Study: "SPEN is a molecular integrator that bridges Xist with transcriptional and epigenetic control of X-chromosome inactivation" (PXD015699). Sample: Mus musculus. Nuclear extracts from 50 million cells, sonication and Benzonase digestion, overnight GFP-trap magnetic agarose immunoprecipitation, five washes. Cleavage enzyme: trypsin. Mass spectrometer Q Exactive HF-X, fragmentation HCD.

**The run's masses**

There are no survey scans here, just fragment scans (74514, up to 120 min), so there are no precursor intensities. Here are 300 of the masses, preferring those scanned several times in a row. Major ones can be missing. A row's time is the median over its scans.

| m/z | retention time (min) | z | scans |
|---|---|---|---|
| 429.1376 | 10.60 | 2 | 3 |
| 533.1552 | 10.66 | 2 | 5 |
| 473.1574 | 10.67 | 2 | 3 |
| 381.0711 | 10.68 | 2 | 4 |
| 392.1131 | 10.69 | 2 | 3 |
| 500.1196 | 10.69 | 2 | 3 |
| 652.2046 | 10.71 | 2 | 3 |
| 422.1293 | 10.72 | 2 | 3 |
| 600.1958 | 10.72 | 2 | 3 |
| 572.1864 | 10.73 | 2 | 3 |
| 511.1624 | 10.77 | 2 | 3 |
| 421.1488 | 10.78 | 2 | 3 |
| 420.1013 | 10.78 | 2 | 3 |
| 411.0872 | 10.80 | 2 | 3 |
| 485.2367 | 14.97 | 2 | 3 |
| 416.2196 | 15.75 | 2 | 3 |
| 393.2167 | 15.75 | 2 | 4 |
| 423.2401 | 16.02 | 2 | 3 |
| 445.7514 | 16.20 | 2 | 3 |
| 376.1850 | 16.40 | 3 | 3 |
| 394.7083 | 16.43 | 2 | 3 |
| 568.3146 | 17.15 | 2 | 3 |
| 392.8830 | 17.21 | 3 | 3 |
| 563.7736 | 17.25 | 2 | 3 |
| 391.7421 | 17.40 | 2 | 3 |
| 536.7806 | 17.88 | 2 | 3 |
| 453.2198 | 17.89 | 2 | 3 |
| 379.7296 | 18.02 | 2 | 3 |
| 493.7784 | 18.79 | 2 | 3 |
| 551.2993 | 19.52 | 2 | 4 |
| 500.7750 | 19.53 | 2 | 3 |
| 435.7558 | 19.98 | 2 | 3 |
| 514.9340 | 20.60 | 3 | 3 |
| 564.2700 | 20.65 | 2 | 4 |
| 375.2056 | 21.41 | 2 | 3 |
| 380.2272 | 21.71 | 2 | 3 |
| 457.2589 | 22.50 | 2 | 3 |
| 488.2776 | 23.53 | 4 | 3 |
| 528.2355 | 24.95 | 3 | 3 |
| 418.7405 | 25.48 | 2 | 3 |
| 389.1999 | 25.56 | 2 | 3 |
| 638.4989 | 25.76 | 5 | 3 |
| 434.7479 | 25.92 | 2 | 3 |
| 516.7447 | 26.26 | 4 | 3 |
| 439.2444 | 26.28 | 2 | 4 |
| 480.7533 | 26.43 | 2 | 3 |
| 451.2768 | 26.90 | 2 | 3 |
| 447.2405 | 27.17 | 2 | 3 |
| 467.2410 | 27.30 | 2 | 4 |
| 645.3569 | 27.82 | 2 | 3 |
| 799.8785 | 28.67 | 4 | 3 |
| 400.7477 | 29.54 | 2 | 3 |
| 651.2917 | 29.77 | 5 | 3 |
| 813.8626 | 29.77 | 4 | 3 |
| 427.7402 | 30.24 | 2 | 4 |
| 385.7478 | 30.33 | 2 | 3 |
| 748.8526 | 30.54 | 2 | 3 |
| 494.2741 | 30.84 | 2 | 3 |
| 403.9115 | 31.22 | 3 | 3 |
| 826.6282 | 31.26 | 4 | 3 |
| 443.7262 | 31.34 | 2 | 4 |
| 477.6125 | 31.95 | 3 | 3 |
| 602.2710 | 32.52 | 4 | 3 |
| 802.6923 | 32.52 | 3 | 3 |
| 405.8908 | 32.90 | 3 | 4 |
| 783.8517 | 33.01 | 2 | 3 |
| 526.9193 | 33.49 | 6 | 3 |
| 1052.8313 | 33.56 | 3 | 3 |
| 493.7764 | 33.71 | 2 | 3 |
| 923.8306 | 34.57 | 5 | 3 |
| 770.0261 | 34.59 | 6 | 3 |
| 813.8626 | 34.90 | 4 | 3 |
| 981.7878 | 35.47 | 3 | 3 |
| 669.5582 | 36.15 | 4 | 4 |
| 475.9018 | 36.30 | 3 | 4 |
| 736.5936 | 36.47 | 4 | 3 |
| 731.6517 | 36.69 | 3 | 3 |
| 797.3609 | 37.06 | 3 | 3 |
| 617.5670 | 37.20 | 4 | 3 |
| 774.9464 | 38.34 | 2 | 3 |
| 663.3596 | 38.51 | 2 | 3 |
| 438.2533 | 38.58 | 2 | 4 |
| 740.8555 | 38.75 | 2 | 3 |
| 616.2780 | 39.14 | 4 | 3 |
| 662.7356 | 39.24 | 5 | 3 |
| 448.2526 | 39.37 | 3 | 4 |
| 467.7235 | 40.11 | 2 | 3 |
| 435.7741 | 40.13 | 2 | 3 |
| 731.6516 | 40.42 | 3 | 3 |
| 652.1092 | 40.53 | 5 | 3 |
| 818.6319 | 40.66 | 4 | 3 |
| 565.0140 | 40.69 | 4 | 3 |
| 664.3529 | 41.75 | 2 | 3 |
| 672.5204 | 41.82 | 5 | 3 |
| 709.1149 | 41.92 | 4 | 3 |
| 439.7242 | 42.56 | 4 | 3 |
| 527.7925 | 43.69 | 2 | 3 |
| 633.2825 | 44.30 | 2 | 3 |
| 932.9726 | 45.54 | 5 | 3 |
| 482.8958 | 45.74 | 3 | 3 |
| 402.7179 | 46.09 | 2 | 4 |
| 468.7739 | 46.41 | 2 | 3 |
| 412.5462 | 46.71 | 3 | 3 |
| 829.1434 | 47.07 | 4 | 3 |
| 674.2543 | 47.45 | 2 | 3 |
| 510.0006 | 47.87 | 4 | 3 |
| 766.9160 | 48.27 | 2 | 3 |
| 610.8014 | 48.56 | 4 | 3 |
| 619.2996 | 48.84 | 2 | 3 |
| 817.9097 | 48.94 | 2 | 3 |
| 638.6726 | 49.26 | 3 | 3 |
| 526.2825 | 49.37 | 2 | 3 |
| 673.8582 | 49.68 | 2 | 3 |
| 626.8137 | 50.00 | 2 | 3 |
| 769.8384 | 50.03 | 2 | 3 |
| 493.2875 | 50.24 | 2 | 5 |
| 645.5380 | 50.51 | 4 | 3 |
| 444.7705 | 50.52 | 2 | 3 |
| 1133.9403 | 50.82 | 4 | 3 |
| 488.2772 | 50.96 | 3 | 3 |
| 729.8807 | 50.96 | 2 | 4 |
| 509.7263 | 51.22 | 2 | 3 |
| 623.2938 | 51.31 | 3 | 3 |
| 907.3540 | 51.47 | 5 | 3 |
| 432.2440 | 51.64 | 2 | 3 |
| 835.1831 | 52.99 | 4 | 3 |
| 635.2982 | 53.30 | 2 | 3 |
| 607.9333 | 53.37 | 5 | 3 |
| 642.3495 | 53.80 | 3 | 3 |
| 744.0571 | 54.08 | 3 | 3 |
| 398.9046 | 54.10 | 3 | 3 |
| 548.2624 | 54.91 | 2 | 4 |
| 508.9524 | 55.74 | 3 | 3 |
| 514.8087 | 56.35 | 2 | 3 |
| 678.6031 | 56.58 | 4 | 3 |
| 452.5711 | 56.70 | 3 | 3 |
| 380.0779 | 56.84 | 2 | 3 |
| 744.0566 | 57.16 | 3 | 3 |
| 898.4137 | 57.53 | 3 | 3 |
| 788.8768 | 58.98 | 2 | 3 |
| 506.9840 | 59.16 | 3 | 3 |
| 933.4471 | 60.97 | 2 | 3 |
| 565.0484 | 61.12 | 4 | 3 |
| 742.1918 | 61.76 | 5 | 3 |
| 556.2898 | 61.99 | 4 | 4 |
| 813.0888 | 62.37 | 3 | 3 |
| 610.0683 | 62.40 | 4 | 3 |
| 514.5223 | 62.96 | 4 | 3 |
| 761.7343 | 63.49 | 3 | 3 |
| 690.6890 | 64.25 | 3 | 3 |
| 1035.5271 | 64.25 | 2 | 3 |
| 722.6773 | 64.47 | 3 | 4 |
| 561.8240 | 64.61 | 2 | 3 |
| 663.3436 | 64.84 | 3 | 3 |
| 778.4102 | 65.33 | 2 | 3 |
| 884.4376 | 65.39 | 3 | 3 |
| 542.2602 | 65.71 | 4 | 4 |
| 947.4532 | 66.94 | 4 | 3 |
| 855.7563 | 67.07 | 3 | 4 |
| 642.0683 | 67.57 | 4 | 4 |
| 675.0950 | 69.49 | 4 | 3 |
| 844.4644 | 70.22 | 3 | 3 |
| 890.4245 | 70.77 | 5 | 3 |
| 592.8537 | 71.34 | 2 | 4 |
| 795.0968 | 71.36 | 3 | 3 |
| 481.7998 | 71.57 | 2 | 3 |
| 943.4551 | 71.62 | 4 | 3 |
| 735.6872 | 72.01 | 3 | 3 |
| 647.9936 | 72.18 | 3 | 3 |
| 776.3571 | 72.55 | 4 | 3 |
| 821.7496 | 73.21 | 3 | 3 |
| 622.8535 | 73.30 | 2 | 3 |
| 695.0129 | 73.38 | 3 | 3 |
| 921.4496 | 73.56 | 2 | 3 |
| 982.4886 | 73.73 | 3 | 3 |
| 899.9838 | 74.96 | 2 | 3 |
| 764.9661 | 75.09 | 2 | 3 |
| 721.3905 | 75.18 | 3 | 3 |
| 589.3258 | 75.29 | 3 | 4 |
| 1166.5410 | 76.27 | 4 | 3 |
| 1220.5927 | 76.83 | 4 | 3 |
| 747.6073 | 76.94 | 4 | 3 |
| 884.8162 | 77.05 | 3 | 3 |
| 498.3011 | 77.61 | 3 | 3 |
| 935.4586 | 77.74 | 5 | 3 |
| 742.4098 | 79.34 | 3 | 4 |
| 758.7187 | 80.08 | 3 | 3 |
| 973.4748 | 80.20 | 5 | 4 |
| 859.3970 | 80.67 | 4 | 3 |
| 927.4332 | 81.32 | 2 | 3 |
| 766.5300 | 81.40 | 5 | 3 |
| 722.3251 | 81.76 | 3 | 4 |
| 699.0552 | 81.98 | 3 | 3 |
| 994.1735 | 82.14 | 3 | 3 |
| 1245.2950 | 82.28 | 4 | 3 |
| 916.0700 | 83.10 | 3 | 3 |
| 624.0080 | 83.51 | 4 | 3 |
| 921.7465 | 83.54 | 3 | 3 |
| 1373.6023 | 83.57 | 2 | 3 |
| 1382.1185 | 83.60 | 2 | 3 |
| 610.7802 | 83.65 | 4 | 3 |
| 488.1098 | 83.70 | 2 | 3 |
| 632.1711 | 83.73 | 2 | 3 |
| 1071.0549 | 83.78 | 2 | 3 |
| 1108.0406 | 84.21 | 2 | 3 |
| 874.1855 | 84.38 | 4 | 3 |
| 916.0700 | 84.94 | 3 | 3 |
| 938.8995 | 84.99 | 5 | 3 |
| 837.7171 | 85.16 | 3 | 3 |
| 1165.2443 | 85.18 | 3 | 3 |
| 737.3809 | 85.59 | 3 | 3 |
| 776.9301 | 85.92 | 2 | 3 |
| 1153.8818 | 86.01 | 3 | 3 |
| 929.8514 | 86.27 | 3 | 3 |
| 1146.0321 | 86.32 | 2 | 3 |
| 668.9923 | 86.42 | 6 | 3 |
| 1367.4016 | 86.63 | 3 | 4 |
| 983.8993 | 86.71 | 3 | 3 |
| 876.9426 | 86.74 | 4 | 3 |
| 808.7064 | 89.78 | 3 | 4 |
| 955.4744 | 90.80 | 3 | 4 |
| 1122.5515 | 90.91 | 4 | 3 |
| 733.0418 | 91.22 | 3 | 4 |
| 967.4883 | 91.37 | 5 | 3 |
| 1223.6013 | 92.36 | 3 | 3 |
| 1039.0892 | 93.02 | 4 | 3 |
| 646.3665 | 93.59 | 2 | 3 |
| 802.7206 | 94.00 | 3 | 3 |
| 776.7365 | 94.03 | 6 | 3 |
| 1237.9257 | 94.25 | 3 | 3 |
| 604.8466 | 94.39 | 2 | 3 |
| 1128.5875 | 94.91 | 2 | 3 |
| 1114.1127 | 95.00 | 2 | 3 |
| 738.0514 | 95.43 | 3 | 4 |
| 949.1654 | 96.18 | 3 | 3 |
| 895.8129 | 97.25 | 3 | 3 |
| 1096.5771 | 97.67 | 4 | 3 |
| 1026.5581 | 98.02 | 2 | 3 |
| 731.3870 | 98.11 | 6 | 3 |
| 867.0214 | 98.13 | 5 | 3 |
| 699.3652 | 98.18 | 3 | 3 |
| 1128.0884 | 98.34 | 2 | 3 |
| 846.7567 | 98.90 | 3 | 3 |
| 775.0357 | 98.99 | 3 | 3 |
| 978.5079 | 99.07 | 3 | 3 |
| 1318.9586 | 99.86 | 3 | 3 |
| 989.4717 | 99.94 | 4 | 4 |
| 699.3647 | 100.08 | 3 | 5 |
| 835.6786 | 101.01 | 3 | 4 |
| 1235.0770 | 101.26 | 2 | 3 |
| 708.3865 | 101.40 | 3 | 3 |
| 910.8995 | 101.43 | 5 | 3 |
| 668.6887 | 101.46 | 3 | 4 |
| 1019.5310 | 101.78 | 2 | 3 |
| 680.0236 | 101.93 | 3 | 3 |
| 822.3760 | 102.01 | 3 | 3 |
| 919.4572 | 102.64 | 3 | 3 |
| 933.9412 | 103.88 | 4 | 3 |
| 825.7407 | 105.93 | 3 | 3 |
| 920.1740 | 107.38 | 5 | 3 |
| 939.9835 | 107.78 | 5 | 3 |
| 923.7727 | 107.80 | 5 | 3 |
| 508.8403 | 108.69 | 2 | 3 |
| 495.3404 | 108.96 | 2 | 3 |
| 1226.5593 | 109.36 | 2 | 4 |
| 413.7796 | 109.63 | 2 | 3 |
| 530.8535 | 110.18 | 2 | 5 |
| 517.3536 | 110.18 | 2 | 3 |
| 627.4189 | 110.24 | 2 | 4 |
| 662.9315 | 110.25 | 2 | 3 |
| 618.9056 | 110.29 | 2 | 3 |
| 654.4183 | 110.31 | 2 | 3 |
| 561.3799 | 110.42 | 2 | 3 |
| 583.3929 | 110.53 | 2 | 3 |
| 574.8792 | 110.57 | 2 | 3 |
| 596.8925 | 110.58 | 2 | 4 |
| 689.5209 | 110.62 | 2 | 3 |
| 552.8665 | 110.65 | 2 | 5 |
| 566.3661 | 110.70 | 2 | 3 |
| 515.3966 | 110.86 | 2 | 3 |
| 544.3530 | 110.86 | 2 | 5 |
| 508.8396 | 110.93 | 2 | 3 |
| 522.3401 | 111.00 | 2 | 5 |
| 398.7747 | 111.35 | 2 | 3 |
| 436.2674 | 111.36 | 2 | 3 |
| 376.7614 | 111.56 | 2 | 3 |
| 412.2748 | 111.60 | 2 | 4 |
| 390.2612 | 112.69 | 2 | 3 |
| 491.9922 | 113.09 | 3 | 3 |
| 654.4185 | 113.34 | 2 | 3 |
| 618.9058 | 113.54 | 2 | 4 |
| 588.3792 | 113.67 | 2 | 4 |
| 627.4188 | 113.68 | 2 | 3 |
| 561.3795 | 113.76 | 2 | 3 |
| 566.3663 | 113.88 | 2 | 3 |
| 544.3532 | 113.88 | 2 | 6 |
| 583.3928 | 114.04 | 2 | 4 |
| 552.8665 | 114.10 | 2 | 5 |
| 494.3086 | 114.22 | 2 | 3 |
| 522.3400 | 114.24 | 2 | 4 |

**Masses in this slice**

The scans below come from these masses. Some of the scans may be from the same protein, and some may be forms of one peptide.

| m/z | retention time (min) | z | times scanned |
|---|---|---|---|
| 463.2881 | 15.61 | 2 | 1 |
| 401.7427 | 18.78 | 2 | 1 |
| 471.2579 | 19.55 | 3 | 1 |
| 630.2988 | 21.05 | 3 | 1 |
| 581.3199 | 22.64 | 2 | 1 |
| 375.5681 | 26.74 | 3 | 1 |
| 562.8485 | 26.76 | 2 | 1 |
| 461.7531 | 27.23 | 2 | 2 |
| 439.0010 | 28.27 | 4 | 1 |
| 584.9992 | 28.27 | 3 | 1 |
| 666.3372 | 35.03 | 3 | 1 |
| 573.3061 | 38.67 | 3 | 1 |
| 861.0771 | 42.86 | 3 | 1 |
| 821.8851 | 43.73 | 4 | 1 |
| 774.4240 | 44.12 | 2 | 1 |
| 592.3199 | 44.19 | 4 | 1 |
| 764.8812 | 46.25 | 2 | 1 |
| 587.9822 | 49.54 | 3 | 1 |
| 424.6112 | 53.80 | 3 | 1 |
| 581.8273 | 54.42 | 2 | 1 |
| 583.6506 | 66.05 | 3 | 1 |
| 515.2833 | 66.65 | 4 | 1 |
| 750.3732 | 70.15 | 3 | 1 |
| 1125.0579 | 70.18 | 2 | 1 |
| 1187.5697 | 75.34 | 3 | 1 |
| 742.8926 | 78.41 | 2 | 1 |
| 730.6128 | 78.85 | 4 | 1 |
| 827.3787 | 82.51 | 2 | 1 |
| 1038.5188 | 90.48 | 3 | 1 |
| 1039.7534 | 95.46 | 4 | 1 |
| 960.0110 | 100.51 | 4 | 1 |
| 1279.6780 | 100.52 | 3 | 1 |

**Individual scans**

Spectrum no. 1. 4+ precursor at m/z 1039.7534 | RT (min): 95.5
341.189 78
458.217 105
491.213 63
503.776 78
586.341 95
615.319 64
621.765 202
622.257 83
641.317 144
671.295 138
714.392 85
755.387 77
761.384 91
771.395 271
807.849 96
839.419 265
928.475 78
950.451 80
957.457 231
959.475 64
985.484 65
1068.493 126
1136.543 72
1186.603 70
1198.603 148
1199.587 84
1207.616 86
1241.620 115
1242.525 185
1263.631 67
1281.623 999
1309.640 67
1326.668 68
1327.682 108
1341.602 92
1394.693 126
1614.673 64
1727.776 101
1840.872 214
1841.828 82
Labelled peaks: 771.395 y6; 839.419 b14++; 957.457 y8; 1198.603 y10; 1068.493 y9-NH3; 1327.682 y11 13C; 1727.776 y15-NH3; 622.257 b5; 341.189 y3; 1326.668 y11; 1309.640 y11-NH3; 491.213 b4
Sequences that fit: {"DLFDMKPFEDALRVPPPPQSMSMAEQLQGEPWFHGK": 0.60}
From: SHC-transforming protein 1 (Shc1, P98083), if the peptide is right

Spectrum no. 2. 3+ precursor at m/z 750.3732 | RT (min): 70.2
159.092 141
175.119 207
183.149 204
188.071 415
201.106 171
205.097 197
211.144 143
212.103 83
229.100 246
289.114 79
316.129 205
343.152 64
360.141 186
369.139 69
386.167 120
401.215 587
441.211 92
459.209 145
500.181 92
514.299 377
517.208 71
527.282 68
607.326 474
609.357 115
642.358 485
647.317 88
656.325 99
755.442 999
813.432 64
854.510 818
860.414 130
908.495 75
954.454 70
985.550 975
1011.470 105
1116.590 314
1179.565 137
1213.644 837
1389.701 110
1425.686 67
Labelled peaks: 316.129 y2-H2O; 205.097 y1; 159.092 W immonium; 1179.565 b12; 860.414 y7; 1389.701 b14; 1011.470 b10; 954.454 b9
Sequences that fit: {"AAAEKPEEQGPAPLPISTQEW": 0.90}
From: SIN3-HDAC complex-associated factor (Sinhcaf, Q8C8M1)

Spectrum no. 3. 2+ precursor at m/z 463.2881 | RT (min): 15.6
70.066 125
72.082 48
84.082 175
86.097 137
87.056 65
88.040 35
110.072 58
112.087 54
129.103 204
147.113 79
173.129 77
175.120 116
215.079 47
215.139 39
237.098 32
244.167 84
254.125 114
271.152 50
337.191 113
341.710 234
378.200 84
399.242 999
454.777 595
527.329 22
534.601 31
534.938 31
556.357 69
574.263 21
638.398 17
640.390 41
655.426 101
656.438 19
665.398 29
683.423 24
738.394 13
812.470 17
Labelled peaks: 454.777 p-NH3++; 341.710 b6++; 129.103 y1-H2O; 84.082 K-NH3 immonium; 70.066 P immonium; 254.125 b2-NH3; 655.426 y6; 244.167 y2; 147.113 y1; 556.357 y5; 87.056 a1; 112.087 R-NH3 immonium; 271.152 b2; 72.082 V immonium; 638.398 y6-NH3
Sequences that fit: {"NRVVGRPK": 0.95}
From: Lysine-specific demethylase 2B (Kdm2b, Q6P1G2)

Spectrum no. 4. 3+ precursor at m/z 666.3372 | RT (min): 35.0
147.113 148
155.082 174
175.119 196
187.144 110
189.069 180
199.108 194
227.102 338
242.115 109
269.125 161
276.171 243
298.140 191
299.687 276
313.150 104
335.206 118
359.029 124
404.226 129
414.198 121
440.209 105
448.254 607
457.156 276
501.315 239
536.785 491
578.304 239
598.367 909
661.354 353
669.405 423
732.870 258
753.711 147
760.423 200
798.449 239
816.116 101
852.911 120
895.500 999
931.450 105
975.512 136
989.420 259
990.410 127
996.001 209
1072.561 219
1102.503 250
Labelled peaks: 895.500 y8; 598.367 y5; 448.254 y8++; 669.405 y6; 227.102 int EP; 299.687 y5++; 457.156 int PEDD; 989.420 b8; 732.870 y13++; 1102.503 b9; 276.171 b2; 798.449 y7; 501.315 y4; 175.119 y1; 199.108 int EP-CO; 298.140 int PEA; 404.226 b3; 852.911 b15-NH3++; 335.206 y6++
Sequences that fit: {"FKQEPEDDLPEAPPKTR": 0.99}
From: Lysine-specific demethylase 2B (Kdm2b, Q6P1G2)

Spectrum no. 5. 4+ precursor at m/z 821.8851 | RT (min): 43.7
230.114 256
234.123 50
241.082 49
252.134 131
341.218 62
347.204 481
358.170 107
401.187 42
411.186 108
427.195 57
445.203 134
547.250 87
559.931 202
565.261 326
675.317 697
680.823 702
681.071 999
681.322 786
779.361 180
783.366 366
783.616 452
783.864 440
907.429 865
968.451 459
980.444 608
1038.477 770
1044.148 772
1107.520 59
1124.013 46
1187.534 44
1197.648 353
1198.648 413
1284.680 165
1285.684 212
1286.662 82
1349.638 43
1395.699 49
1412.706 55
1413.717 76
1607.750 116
Labelled peaks: 907.429 y24+++; 1044.148 y28+++; 675.317 y12++; 347.204 y3; 968.451 b18++; 783.616 y28++++ 13C; 783.864 y28++++ 13C2; 783.366 y28++++; 565.261 b6; 559.931 y15+++; 445.203 y4-NH3; 252.134 b3; 1607.750 b15; 411.186 int PPTD; 547.250 b6-H2O; 234.123 b3-H2O; 1124.013 y20++; 1349.638 y12
Sequences that fit: {"GPPPTDPYGRPPPYDRGDYGPPGREMDTAR": 0.60}
From: Cleavage and polyadenylation specificity factor subunit 6 (Cpsf6, Q6NVF9), if the peptide is right

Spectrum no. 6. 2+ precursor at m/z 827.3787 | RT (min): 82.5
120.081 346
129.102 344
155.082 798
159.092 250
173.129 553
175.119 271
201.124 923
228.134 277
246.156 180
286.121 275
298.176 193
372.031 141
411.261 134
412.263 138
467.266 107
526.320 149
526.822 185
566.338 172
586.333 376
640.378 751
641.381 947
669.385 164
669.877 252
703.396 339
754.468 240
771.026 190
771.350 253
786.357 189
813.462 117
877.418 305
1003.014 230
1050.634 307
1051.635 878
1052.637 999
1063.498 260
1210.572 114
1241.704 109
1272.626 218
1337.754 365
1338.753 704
Labelled peaks: 120.081 F immonium; 877.418 y8; 175.119 y1; 1063.498 y9; 159.092 W immonium; 246.156 y2; 1210.572 y10
Sequences that fit: {"QEWFWGSIQMDAR": 0.90}
From: Protein ECT2 (Ect2, Q07139)

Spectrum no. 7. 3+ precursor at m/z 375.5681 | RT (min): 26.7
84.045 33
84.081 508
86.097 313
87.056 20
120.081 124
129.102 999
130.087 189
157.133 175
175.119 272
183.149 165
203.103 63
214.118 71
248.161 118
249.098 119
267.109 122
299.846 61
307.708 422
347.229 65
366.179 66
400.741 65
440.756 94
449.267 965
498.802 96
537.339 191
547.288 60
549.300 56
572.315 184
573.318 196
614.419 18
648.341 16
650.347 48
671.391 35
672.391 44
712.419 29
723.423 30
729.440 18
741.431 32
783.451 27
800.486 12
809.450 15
Labelled peaks: 449.267 y8++; 84.081 K-NH3 immonium; 307.708 y5++; 86.097 L/I immonium; 175.119 y1; 498.802 y9++; 440.756 y8-NH3++; 400.741 y7++; 299.846 y8+++; 712.419 y6-NH3; 783.451 y7-NH3; 614.419 y5; 729.440 y6; 800.486 y7
Sequences that fit: {"KVPADGILRR": 0.99}
From: Lysine-specific demethylase 2B (Kdm2b, Q6P1G2)

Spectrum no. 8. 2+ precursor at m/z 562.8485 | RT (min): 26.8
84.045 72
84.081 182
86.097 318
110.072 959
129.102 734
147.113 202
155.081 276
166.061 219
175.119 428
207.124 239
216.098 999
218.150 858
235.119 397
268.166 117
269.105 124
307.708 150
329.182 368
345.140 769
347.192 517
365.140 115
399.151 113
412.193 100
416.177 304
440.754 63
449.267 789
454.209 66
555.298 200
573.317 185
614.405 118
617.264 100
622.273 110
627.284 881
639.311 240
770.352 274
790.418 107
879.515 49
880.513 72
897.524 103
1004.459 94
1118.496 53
Same neutral mass as scan 7, at another charge and at about the same time. Recurring here: that scan's y1, y5, y5++ and y8++.
Labelled peaks: 449.267 y8++; 175.119 y1; 86.097 L/I immonium; 84.081 K-NH3 immonium; 307.708 y5++; 614.405 y5; 897.524 y8; 440.754 y8-NH3++; 879.515 y8-H2O
Sequences that fit: {"KVPADGILRR": 0.90}
From: Lysine-specific demethylase 2B (Kdm2b, Q6P1G2)
Probably mixed in: SRGPGGDPHHMNPHMTFSER, 4+, precursor 562.50. Ions: 627.284 b7; 639.311 y5; 770.352 y6; 1004.459 y8

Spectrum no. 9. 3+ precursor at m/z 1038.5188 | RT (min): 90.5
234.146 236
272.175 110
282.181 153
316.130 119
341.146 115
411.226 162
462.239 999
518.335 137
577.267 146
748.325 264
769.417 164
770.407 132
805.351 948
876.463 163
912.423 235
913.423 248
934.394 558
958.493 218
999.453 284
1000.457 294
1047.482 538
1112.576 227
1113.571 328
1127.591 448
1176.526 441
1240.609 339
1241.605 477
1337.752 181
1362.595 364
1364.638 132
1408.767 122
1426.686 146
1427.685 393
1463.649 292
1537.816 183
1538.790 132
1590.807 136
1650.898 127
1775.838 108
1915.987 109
Labelled peaks: 462.239 y4; 805.351 y8; 934.394 y9; 1047.482 y10; 1127.591 b10; 1176.526 y11; 1427.685 y26-H2O++; 1362.595 y12; 1463.649 y13; 748.325 y7; 234.146 y2; 1537.816 b14; 1337.752 b12; 769.417 b14++; 876.463 b16++; 411.226 int PIAE; 282.181 int PIA; 577.267 y5; 1650.898 b15; 1408.767 b13; 316.130 int WE; 341.146 int PEN
Sequences that fit: {"KIPENLTETTPIAELTWELEGGNDPMSK": 0.99}
From: Nucleolar protein 8 (Nol8, Q3UHX0)

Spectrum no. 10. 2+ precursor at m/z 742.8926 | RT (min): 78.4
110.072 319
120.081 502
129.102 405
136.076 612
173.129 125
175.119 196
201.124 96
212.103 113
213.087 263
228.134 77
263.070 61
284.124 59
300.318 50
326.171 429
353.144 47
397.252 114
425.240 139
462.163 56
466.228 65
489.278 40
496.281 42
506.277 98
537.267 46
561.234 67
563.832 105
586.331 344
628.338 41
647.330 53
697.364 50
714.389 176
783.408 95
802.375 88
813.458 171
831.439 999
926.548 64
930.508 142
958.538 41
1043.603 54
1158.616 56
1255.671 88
Labelled peaks: 831.439 y7; 326.171 int PDL; 175.119 y1; 930.508 y8; 425.240 int PDLV; 212.103 b3-H2O; 506.277 y4; 1255.671 y11; 284.124 int APD; 1158.616 y10; 1043.603 y9; 537.267 b6-H2O; 628.338 y11++
Sequences that fit: {"ASAPDLVPLDLSMR": 0.99}
From: Zinc finger protein 516 (Znf516, Q7TSH3)

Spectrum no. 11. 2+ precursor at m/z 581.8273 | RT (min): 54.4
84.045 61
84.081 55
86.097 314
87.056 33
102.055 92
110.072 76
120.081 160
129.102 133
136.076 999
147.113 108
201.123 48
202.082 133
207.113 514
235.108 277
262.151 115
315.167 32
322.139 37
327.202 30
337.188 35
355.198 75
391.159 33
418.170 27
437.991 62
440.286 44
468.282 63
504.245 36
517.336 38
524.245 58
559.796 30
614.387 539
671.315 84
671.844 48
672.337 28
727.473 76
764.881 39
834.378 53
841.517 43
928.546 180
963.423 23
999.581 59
Labelled peaks: 136.076 Y immonium; 614.387 y6; 207.113 a2; 86.097 L/I immonium; 235.108 b2; 928.546 y9; 202.082 int SN; 129.102 y1-H2O; 147.113 y1; 727.473 y7; 355.198 int LPGS; 468.282 int PGSLL; 999.581 y10; 84.081 K-NH3 immonium; 201.123 int SL; 841.517 y8; 517.336 y5; 322.139 b3; 87.056 N immonium; 315.167 int SNL; 418.170 b4-H2O
Sequences that fit: {"YASNLPGSLLK": 0.99}
From: Lysine-specific demethylase 2B (Kdm2b, Q6P1G2)
Probably mixed in: EAEYFFDSR, 2+, precursor 582.25. Ions: 262.151 y2; 524.245 y4; 671.315 y5; 834.378 y6; 963.423 y7

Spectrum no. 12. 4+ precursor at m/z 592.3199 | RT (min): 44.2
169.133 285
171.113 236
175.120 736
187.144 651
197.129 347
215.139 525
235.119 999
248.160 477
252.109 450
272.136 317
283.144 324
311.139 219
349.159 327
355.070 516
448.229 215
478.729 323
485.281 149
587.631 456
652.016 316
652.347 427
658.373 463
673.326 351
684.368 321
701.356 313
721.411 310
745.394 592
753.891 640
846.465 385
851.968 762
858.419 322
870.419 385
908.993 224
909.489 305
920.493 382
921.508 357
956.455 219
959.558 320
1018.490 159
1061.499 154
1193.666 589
Labelled peaks: 235.119 int PH; 851.968 y16++; 187.144 a2; 753.891 y14++; 745.394 y14-NH3++; 1193.666 y11; 215.139 b2; 248.160 y2; 658.373 y6-NH3; 252.109 int HN; 652.347 y18+++ 13C; 846.465 y8; 197.129 b2-H2O; 684.368 y19+++; 959.558 y9; 652.016 y18+++; 909.489 y17++ 13C; 171.113 int GI; 908.993 y17++; 448.229 int HNPV
Sequences that fit: {"ITTPHNPVQGQPHLNGISNITK": 0.90}
From: Poly(A) polymerase gamma (Papolg, Q6PCL9)

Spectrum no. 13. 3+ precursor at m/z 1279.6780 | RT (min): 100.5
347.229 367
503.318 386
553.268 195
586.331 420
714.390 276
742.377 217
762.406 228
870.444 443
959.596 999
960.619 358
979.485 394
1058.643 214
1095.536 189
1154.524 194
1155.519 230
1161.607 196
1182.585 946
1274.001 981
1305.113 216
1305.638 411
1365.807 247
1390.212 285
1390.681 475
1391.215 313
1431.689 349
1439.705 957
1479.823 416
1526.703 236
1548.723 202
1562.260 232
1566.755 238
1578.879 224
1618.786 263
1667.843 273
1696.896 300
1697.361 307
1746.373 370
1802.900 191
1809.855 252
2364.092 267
Labelled peaks: 959.596 y9; 1274.001 p-NH3+++; 1439.705 b26++; 503.318 y5; 347.229 y3; 1667.843 b30++; 1365.807 y13; 1305.113 b23++; 1058.643 y10
Sequences that fit: {"EATWTMSNITAGRQDQIQQVVNHGLVPFLVGVLSK": 0.60}
From: Importin subunit alpha-1 (Kpna2, P52293), if the peptide is right

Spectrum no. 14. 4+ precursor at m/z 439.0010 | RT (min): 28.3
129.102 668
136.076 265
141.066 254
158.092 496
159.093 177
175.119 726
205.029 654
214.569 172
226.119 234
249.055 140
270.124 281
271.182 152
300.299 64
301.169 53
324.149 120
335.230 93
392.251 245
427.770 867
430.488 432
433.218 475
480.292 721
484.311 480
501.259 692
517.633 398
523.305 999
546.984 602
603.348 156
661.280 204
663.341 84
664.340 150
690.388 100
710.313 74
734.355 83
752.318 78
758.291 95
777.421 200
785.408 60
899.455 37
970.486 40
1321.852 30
Labelled peaks: 523.305 y13+++; 427.770 y7++; 175.119 y1; 480.292 y12+++; 546.984 y14+++; 158.092 a2; 484.311 y8++; 392.251 y6++; 271.182 y4++; 335.230 y5++; 970.486 b9; 899.455 b8
Sequences that fit: {"NAEDRLSLANKPLRR": 0.99}
From: Lysine-specific demethylase 2B (Kdm2b, Q6P1G2)

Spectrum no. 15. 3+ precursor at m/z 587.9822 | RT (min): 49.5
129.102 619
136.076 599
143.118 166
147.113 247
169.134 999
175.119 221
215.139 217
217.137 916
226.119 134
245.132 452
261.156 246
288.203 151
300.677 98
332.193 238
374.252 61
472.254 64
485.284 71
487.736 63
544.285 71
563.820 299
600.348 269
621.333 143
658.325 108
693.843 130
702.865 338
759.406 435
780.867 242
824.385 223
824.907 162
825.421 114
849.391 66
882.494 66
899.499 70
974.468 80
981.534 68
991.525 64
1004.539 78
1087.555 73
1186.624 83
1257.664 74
Labelled peaks: 217.137 a2; 129.102 y1-H2O; 136.076 Y immonium; 245.132 b2; 759.406 y14++; 702.865 y13++; 563.820 y11++; 147.113 y1; 261.156 y2; 332.193 y3; 621.333 y12++; 899.499 y9
Sequences that fit: {"LMIYDARPSVNAVANK": 0.99}
From: Myotubularin (Mtm1, Q9Z2C5)

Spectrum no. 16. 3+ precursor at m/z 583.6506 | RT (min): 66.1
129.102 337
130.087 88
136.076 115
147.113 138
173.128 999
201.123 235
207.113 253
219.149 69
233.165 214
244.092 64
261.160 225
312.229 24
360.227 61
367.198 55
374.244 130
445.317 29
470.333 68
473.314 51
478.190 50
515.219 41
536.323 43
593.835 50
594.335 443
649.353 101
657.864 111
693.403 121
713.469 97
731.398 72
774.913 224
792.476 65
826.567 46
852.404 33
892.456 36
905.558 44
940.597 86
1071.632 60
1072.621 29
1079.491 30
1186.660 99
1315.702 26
Labelled peaks: 173.128 a2; 129.102 y1-H2O; 201.123 b2; 774.913 y13++; 147.113 y1; 657.864 y11++; 649.353 y11-NH3++; 1186.660 y10; 713.469 y6; 130.087 y1-NH3; 940.597 y8; 731.398 y12++; 470.333 y4; 244.092 int QD; 1071.632 y9; 593.835 y10++; 478.190 int SFQD; 536.323 y9++
Sequences that fit: {"SLSFQDMNLSRPLLK": 0.99}
From: Probable ATP-dependent RNA helicase DDX27 (Ddx27, Q921N6)

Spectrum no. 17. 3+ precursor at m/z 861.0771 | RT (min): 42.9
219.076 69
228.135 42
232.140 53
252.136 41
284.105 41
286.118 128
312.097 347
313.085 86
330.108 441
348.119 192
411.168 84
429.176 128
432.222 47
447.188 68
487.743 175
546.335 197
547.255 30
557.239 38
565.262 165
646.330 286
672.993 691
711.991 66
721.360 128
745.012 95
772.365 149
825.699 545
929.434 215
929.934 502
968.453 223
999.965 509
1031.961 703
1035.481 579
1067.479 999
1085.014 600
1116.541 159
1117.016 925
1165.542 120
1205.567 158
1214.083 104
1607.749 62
Labelled peaks: 1117.016 y20++; 646.330 y6; 968.453 b18++; 487.743 y9++; 565.262 b6; 1205.567 y22-NH3++; 772.365 y14++; 1165.542 y21++; 1214.083 y22++; 1607.749 b15; 232.140 y2; 432.222 b5-H2O; 252.136 b3; 547.255 b6-H2O
Sequences that fit: {"GPPPTDPYGRPPPYDRGDYGPPGR": 0.90}
From: Cleavage and polyadenylation specificity factor subunit 6 (Cpsf6, Q6NVF9)

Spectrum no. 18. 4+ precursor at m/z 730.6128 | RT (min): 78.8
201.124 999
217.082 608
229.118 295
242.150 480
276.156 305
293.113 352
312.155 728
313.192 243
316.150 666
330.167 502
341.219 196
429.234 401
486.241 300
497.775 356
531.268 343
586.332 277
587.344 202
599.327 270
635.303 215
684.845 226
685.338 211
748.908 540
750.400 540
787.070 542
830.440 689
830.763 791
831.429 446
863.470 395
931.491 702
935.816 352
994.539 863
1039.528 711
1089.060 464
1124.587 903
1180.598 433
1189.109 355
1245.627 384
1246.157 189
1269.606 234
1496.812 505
Labelled peaks: 994.539 y9; 830.763 y22+++; 1245.627 y22++; 497.775 y9++; 531.268 b9++; 276.156 y7+++; 486.241 y4; 599.327 y5; 1269.606 y12; 684.845 y13++; 635.303 y12++; 341.219 int NLL
Sequences that fit: {"TEAQKQIFDVVYEVDGCPANLLSSHR": 0.90}
From: Protein ECT2 (Ect2, Q07139)

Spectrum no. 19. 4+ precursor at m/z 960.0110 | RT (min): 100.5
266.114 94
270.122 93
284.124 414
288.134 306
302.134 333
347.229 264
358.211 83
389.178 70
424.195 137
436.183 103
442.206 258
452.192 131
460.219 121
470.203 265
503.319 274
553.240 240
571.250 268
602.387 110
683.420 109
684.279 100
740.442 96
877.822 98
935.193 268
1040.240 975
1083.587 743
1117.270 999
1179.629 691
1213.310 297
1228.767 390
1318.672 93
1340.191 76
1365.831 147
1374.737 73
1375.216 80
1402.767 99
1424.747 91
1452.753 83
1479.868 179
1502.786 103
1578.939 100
Labelled peaks: 1117.270 y31+++; 1083.587 y30+++; 284.124 b3-H2O; 1228.767 y12; 302.134 b3; 288.134 int TW; 503.319 y5; 571.250 b5-H2O; 935.193 y26+++; 470.203 b4-H2O; 347.229 y3; 1479.868 y14; 1365.831 y13; 460.219 int ATWT; 602.387 y6; 683.420 y13++; 1578.939 y15; 877.822 y24+++; 740.442 y14++; 270.122 int TW-H2O; 358.211 int PFL
Sequences that fit: {"EATWTMSNITAGRQDQIQQVVNHGLVPFLVGVLSK": 0.90}
From: Importin subunit alpha-1 (Kpna2, P52293)

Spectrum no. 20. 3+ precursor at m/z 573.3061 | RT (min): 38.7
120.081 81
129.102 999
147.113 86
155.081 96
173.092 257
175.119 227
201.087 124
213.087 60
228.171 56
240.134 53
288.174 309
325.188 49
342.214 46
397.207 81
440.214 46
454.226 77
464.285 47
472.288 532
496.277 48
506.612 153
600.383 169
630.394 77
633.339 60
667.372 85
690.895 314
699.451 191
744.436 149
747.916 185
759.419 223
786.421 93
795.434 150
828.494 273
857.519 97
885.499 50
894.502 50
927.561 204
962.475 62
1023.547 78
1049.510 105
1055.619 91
Labelled peaks: 129.102 y1-H2O; 173.092 a2; 759.419 y14++; 506.612 y14+++; 201.087 b2; 786.421 y7-NH3; 147.113 y1; 397.207 y3; 633.339 y5; 496.277 y4
Sequences that fit: {"AEPPVHLNGAVHVSYK": 0.90}
From: NAD-dependent protein deacylase sirtuin-6 (Sirt6, P59941)

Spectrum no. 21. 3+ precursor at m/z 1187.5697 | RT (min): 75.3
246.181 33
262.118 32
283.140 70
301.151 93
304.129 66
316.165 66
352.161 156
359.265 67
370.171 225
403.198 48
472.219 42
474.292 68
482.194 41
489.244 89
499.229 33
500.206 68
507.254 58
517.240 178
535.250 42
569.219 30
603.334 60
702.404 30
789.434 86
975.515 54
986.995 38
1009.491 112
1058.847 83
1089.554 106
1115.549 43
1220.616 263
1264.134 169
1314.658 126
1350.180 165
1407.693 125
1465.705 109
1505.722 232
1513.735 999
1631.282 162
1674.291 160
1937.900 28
Labelled peaks: 1513.735 y27++; 1220.616 y21++; 370.171 b4-H2O; 517.240 b5-H2O; 1264.134 y22++; 1350.180 y24++; 1674.291 y30++; 1314.658 y23++; 1407.693 y25++; 1089.554 y9; 301.151 b3; 789.434 y7; 283.140 b3-H2O; 474.292 y4; 359.265 y3; 603.334 y5; 507.254 a5; 975.515 y8; 1115.549 y19++; 535.250 b5; 986.995 y17++; 246.181 y2; 702.404 y6
Sequences that fit: {"NVSSFPDDATSPLQENRNNQGTVNWSVEDIVK": 0.99}
From: Importin subunit alpha-1 (Kpna2, P52293)

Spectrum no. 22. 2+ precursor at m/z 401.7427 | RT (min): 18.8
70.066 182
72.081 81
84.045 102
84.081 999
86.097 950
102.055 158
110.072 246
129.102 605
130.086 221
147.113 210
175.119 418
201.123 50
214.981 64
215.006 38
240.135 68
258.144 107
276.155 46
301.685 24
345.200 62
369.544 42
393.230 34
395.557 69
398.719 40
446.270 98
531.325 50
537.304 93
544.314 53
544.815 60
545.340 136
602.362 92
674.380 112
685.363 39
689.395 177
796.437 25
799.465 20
Labelled peaks: 84.081 K-NH3 immonium; 86.097 L/I immonium; 175.119 y1; 102.055 E immonium; 545.340 y5; 674.380 y6; 258.144 b2; 84.045 E-H2O immonium; 446.270 y4; 72.081 V immonium; 240.135 b2-H2O; 393.230 p-NH3++
Sequences that fit: {"KEVASIR": 0.95}
From: LINE-1 type transposase domain-containing protein 1 (L1td1, G3UYN0)

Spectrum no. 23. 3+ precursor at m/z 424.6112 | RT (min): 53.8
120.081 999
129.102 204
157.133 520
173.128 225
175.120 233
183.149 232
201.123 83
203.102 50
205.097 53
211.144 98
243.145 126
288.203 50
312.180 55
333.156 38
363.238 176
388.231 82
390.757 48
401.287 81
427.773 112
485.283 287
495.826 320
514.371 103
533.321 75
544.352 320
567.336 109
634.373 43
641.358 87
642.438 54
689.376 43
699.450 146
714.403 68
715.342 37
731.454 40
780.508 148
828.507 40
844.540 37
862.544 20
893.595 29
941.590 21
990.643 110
Labelled peaks: 157.133 a2; 495.826 y9++; 544.352 y10++; 129.102 y1-H2O; 363.238 y10+++; 780.508 y7; 990.643 y9; 390.757 y7++; 893.595 y8; 941.590 b9
Sequences that fit: {"ALPPLPRPVALK": 0.90}
From: NAD-dependent protein deacylase sirtuin-6 (Sirt6, P59941)

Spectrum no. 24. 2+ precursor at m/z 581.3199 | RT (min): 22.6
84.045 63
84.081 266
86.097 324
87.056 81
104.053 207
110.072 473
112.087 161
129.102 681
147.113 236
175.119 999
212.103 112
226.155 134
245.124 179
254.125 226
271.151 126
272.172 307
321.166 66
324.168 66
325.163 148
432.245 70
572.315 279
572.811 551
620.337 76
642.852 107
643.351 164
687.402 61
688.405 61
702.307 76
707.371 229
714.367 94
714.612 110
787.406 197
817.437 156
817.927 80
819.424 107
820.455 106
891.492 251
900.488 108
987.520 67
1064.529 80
Labelled peaks: 175.119 y1; 572.811 p-NH3++; 86.097 L/I immonium; 572.315 p-H2O++; 891.492 y9; 707.371 y7; 254.125 b2-NH3; 787.406 b8; 245.124 y2-NH3; 112.087 R-NH3 immonium; 325.163 b3-NH3; 271.151 b2; 900.488 b9; 820.455 y8; 87.056 a1; 620.337 y6; 987.520 b10
Sequences that fit: {"NRAISSSAISR": 0.99}
From: Cleavage and polyadenylation specificity factor subunit 6 (Cpsf6, Q6NVF9)

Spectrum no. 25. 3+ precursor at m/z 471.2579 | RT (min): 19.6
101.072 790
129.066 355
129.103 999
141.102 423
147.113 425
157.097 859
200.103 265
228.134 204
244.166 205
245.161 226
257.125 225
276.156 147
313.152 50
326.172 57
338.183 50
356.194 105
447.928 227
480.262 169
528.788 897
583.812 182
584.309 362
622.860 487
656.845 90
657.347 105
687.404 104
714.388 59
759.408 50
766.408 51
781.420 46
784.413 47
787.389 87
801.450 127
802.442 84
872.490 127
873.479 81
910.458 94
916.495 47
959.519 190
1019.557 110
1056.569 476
Labelled peaks: 129.103 a2; 528.788 y10++; 157.097 b2; 101.072 Q immonium; 1056.569 y10; 147.113 y1; 584.309 y11-NH3++; 129.066 int GA; 200.103 int AQ; 257.125 int GAQ; 228.134 b3; 959.519 y9; 583.812 y11-H2O++; 480.262 y9++; 276.156 y2; 801.450 y7; 872.490 y8; 657.347 y13++ 13C; 356.194 b4; 687.404 y6; 656.845 y13++; 326.172 int PVE; 338.183 b4-H2O; 313.152 int QPS
Sequences that fit: {"VGAQPSANSKPVEK": 0.99}
From: Zinc finger protein 516 (Znf516, Q7TSH3)

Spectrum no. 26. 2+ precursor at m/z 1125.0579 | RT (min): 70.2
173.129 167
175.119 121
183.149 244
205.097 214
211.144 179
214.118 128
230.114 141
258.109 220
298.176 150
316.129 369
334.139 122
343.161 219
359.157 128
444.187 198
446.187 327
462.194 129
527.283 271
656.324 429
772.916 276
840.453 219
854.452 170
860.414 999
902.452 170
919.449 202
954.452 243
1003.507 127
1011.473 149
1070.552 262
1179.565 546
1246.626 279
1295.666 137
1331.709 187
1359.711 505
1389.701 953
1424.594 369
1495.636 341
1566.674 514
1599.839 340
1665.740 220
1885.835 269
Same neutral mass as scan 2, in a different charge state and at about the same time. Recurring here: scan 2's b9, b10, b12, b14, y1 and y7.
Labelled peaks: 860.414 y7; 1389.701 b14; 1179.565 b12; 656.324 int PISTQE; 316.129 y2-H2O; 1599.839 b16; 446.187 int STQE; 527.283 int PISTQ; 1070.552 y9; 183.149 int PL-CO; 954.452 b9; 258.109 int EQ; 343.161 b4; 205.097 y1; 444.187 y3-H2O; 211.144 int PL; 298.176 int PIS; 1011.473 b10; 230.114 int TQ; 1295.666 y12; 462.194 y3; 214.118 b3; 359.157 int TQE; 334.139 y2
Sequences that fit: {"AAAEKPEEQGPAPLPISTQEW": 0.99}
From: SIN3-HDAC complex-associated factor (Sinhcaf, Q8C8M1)

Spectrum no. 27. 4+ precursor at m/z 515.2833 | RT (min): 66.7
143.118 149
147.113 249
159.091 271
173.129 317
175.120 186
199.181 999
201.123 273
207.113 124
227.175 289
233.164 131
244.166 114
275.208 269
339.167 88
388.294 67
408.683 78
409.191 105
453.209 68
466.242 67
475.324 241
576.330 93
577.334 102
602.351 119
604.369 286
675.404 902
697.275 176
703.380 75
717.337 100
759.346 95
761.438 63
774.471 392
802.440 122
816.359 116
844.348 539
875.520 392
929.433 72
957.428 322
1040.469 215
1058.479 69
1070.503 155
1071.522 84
Labelled peaks: 199.181 a2; 675.404 y6; 774.471 y7; 875.520 y8; 173.129 int LS-CO; 227.175 b2; 604.369 y5; 201.123 int LS; 275.208 y2; 147.113 y1; 475.324 y4; 453.209 int SVEH; 388.294 y3
Sequences that fit: {"LLSVEHEDFLTVAESLKK": 0.99}
From: RCC1 and BTB domain-containing protein 1 (Rcbtb1, Q6NXM2)

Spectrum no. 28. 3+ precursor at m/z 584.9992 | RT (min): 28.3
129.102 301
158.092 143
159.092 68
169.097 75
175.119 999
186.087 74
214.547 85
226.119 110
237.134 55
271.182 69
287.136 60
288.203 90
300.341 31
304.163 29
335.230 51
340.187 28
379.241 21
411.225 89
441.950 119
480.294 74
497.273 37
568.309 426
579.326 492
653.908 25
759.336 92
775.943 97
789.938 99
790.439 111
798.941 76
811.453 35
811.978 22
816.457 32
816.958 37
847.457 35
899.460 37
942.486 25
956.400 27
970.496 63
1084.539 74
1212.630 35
The same neutral mass as scan 14, in a different charge state and at about the same time. The peaks in common include scan 14's b8, b9, y1, y4++, y5++ and y12+++.
Labelled peaks: 175.119 y1; 579.326 p-NH3+++; 158.092 a2; 790.439 b14++ 13C; 789.938 b14++; 775.943 y13-NH3++; 1084.539 b10; 186.087 b2; 480.294 y12+++; 271.182 y4++; 970.496 b9; 287.136 a3; 335.230 y5++; 899.460 b8; 1212.630 b11; 811.453 y14-NH3++; 653.908 y11-NH3++
Sequences that fit: {"NAEDRLSLANKPLRR": 0.90}
From: Lysine-specific demethylase 2B (Kdm2b, Q6P1G2)

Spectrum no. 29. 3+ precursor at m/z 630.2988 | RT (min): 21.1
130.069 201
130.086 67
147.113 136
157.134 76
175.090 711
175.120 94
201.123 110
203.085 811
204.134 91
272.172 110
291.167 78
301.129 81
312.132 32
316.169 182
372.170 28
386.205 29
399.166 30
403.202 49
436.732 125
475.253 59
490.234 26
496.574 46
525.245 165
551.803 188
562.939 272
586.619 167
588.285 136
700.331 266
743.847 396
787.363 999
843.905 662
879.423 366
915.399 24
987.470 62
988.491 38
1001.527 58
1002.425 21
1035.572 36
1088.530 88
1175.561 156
Labelled peaks: 787.363 y16++; 203.085 b2; 175.090 a2; 843.905 y17++; 743.847 y15++; 879.423 y18++; 562.939 y17+++; 700.331 y14++; 316.169 b3; 586.619 y18+++; 525.245 y16+++; 1175.561 y12; 588.285 y12++; 147.113 y1; 436.732 y9++; 201.123 int LS; 204.134 y2; 1088.530 y11; 291.167 y3; 130.086 y1-NH3; 475.253 y5; 403.202 b4; 312.132 int SSH; 490.234 b5
Sequences that fit: {"MALSSSHSSEGRSPPSSGK": 0.99}
From: Protein ECT2 (Ect2, Q07139)

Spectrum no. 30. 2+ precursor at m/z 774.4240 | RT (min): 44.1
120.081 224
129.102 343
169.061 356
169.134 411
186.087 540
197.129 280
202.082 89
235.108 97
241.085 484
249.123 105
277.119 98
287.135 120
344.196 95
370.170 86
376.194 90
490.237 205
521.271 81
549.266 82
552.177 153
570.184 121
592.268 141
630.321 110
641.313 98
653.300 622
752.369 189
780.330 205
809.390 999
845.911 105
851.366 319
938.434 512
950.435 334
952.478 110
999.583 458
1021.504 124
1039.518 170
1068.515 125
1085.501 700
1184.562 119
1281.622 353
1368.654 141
Labelled peaks: 999.583 y9; 129.102 y1-H2O; 235.108 b2; 549.266 b5; 521.271 a5
Sequences that fit: {"YASNLPGSLLKEQK": 0.60}
From: Lysine-specific demethylase 2B (Kdm2b, Q6P1G2), if the peptide is right

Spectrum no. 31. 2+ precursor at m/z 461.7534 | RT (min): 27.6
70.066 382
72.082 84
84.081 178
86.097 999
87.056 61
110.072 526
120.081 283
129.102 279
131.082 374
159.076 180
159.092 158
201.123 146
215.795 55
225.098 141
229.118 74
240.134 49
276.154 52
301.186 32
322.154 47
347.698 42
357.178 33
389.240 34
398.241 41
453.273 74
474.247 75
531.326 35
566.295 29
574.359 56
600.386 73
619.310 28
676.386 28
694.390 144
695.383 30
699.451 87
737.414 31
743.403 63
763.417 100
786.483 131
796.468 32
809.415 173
Labelled peaks: 86.097 L/I immonium; 129.102 y1-H2O; 84.081 K-NH3 immonium; 809.415 y6; 201.123 a2; 694.390 y5; 229.118 b2; 347.698 y5++; 531.326 y4
Sequences that fit: {"IDYDRIK": 0.60}
From: Transcription elongation factor SPT5 (Supt5h, O55201) (or a close relative), if the peptide is right

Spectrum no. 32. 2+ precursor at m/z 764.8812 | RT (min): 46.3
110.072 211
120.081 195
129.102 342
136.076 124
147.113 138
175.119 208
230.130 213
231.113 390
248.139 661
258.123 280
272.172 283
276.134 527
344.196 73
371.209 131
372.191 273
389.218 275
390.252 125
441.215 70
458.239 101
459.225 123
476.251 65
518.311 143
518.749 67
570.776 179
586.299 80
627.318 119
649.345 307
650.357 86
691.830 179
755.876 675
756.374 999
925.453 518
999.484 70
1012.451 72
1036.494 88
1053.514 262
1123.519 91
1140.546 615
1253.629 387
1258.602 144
Labelled peaks: 756.374 p-NH3++; 755.876 p-H2O++; 248.139 a2; 1140.546 y9; 276.134 b2; 925.453 y7; 1253.629 y10; 129.102 y1-H2O; 649.345 y5; 258.123 b2-H2O; 389.218 b3; 372.191 b3-NH3; 1053.514 y8; 120.081 F immonium; 691.830 b11++; 570.776 y9++; 147.113 y1; 371.209 b3-H2O; 459.225 b4-NH3; 627.318 y10++; 458.239 b4-H2O; 1123.519 y9-NH3; 1036.494 y8-NH3; 586.299 b5-H2O; 518.749 y8-NH3++; 476.251 b4
Sequences that fit: {"QFLSQFEMQSRK": 0.99}
From: Cleavage and polyadenylation specificity factor subunit 6 (Cpsf6, Q6NVF9)

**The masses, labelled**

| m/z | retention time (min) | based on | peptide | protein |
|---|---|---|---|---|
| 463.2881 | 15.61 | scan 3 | NRVVGRPK | Kdm2b |
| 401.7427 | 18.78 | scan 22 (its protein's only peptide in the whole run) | KEVASIR | L1td1 (rests on one peptide) |
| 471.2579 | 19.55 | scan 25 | VGAQPSANSKPVEK | Znf516 |
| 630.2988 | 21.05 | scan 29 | MALSSSHSSEGRSPPSSGK | Ect2 |
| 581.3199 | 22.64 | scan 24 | NRAISSSAISR | Cpsf6 |
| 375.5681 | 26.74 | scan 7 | KVPADGILRR | Kdm2b |
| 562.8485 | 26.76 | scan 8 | KVPADGILRR | Kdm2b |
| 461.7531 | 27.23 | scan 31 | IDYDRIK (uncertain) | Supt5h (or a close relative), if the peptide is right |
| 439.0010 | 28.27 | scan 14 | NAEDRLSLANKPLRR | Kdm2b |
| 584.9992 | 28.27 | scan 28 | NAEDRLSLANKPLRR | Kdm2b |
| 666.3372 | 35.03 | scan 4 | FKQEPEDDLPEAPPKTR | Kdm2b |
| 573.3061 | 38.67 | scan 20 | AEPPVHLNGAVHVSYK | Sirt6 |
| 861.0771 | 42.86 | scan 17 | GPPPTDPYGRPPPYDRGDYGPPGR | Cpsf6 |
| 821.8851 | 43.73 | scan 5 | GPPPTDPYGRPPPYDRGDYGPPGREMDTAR (uncertain) | Cpsf6, if the peptide is right |
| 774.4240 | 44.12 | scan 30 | YASNLPGSLLKEQK (uncertain) | Kdm2b, if the peptide is right |
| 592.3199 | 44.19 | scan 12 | ITTPHNPVQGQPHLNGISNITK | Papolg |
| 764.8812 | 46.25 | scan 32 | QFLSQFEMQSRK | Cpsf6 |
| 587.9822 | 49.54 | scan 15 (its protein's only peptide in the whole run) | LMIYDARPSVNAVANK | Mtm1 (rests on one peptide) |
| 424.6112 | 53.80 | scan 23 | ALPPLPRPVALK | Sirt6 |
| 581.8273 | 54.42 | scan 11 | YASNLPGSLLK | Kdm2b |
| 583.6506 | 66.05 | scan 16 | SLSFQDMNLSRPLLK | Ddx27 |
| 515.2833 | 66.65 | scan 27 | LLSVEHEDFLTVAESLKK | Rcbtb1 |
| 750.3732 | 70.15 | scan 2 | AAAEKPEEQGPAPLPISTQEW | Sinhcaf |
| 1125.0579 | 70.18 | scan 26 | AAAEKPEEQGPAPLPISTQEW | Sinhcaf |
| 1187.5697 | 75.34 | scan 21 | NVSSFPDDATSPLQENRNNQGTVNWSVEDIVK | Kpna2 |
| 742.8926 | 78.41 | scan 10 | ASAPDLVPLDLSMR | Znf516 |
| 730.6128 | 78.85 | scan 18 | TEAQKQIFDVVYEVDGCPANLLSSHR | Ect2 |
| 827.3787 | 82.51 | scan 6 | QEWFWGSIQMDAR | Ect2 |
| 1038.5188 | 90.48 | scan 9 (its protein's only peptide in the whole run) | KIPENLTETTPIAELTWELEGGNDPMSK | Nol8 (rests on one peptide) |
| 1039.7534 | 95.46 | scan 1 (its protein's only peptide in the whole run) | DLFDMKPFEDALRVPPPPQSMSMAEQLQGEPWFHGK (uncertain) | Shc1, if the peptide is right (rests on one peptide) |
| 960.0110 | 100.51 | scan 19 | EATWTMSNITAGRQDQIQQVVNHGLVPFLVGVLSK | Kpna2 |
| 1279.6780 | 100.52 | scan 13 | EATWTMSNITAGRQDQIQQVVNHGLVPFLVGVLSK (uncertain) | Kpna2, if the peptide is right |

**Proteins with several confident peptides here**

- Scans 3, 4, 7, 8, 11, 14 and 28: 5 peptides of Lysine-specific demethylase 2B (Kdm2b, Q6P1G2). These scans cover residues 552-559, 712-722, 757-766 and 847-878 of its 1309 residues. Scan 30 may belong here too.
- Scans 6, 18 and 29: 3 peptides of Protein ECT2 (Ect2, Q07139). These scans cover residues 334-346, 645-670 and 853-871 of its 913 residues.
- Scans 10 and 25: 2 peptides of Zinc finger protein 516 (Znf516, Q7TSH3). These scans cover residues 719-732 and 932-945 of its 1157 residues.
- Scans 17, 24 and 32: 3 peptides of Cleavage and polyadenylation specificity factor subunit 6 (Cpsf6, Q6NVF9). These scans cover residues 162-173, 377-400 and 421-431 of its 551 residues. Scan 5 may belong here too.
- Scans 19 and 21: 2 peptides of Importin subunit alpha-1 (Kpna2, P52293). These scans cover residues 52-83 and 354-388 of its 529 residues. Scan 13 may belong here too.
- Scans 20 and 23: 2 peptides of NAD-dependent protein deacylase sirtuin-6 (Sirt6, P59941). These scans cover residues 285-312 of its 334 residues.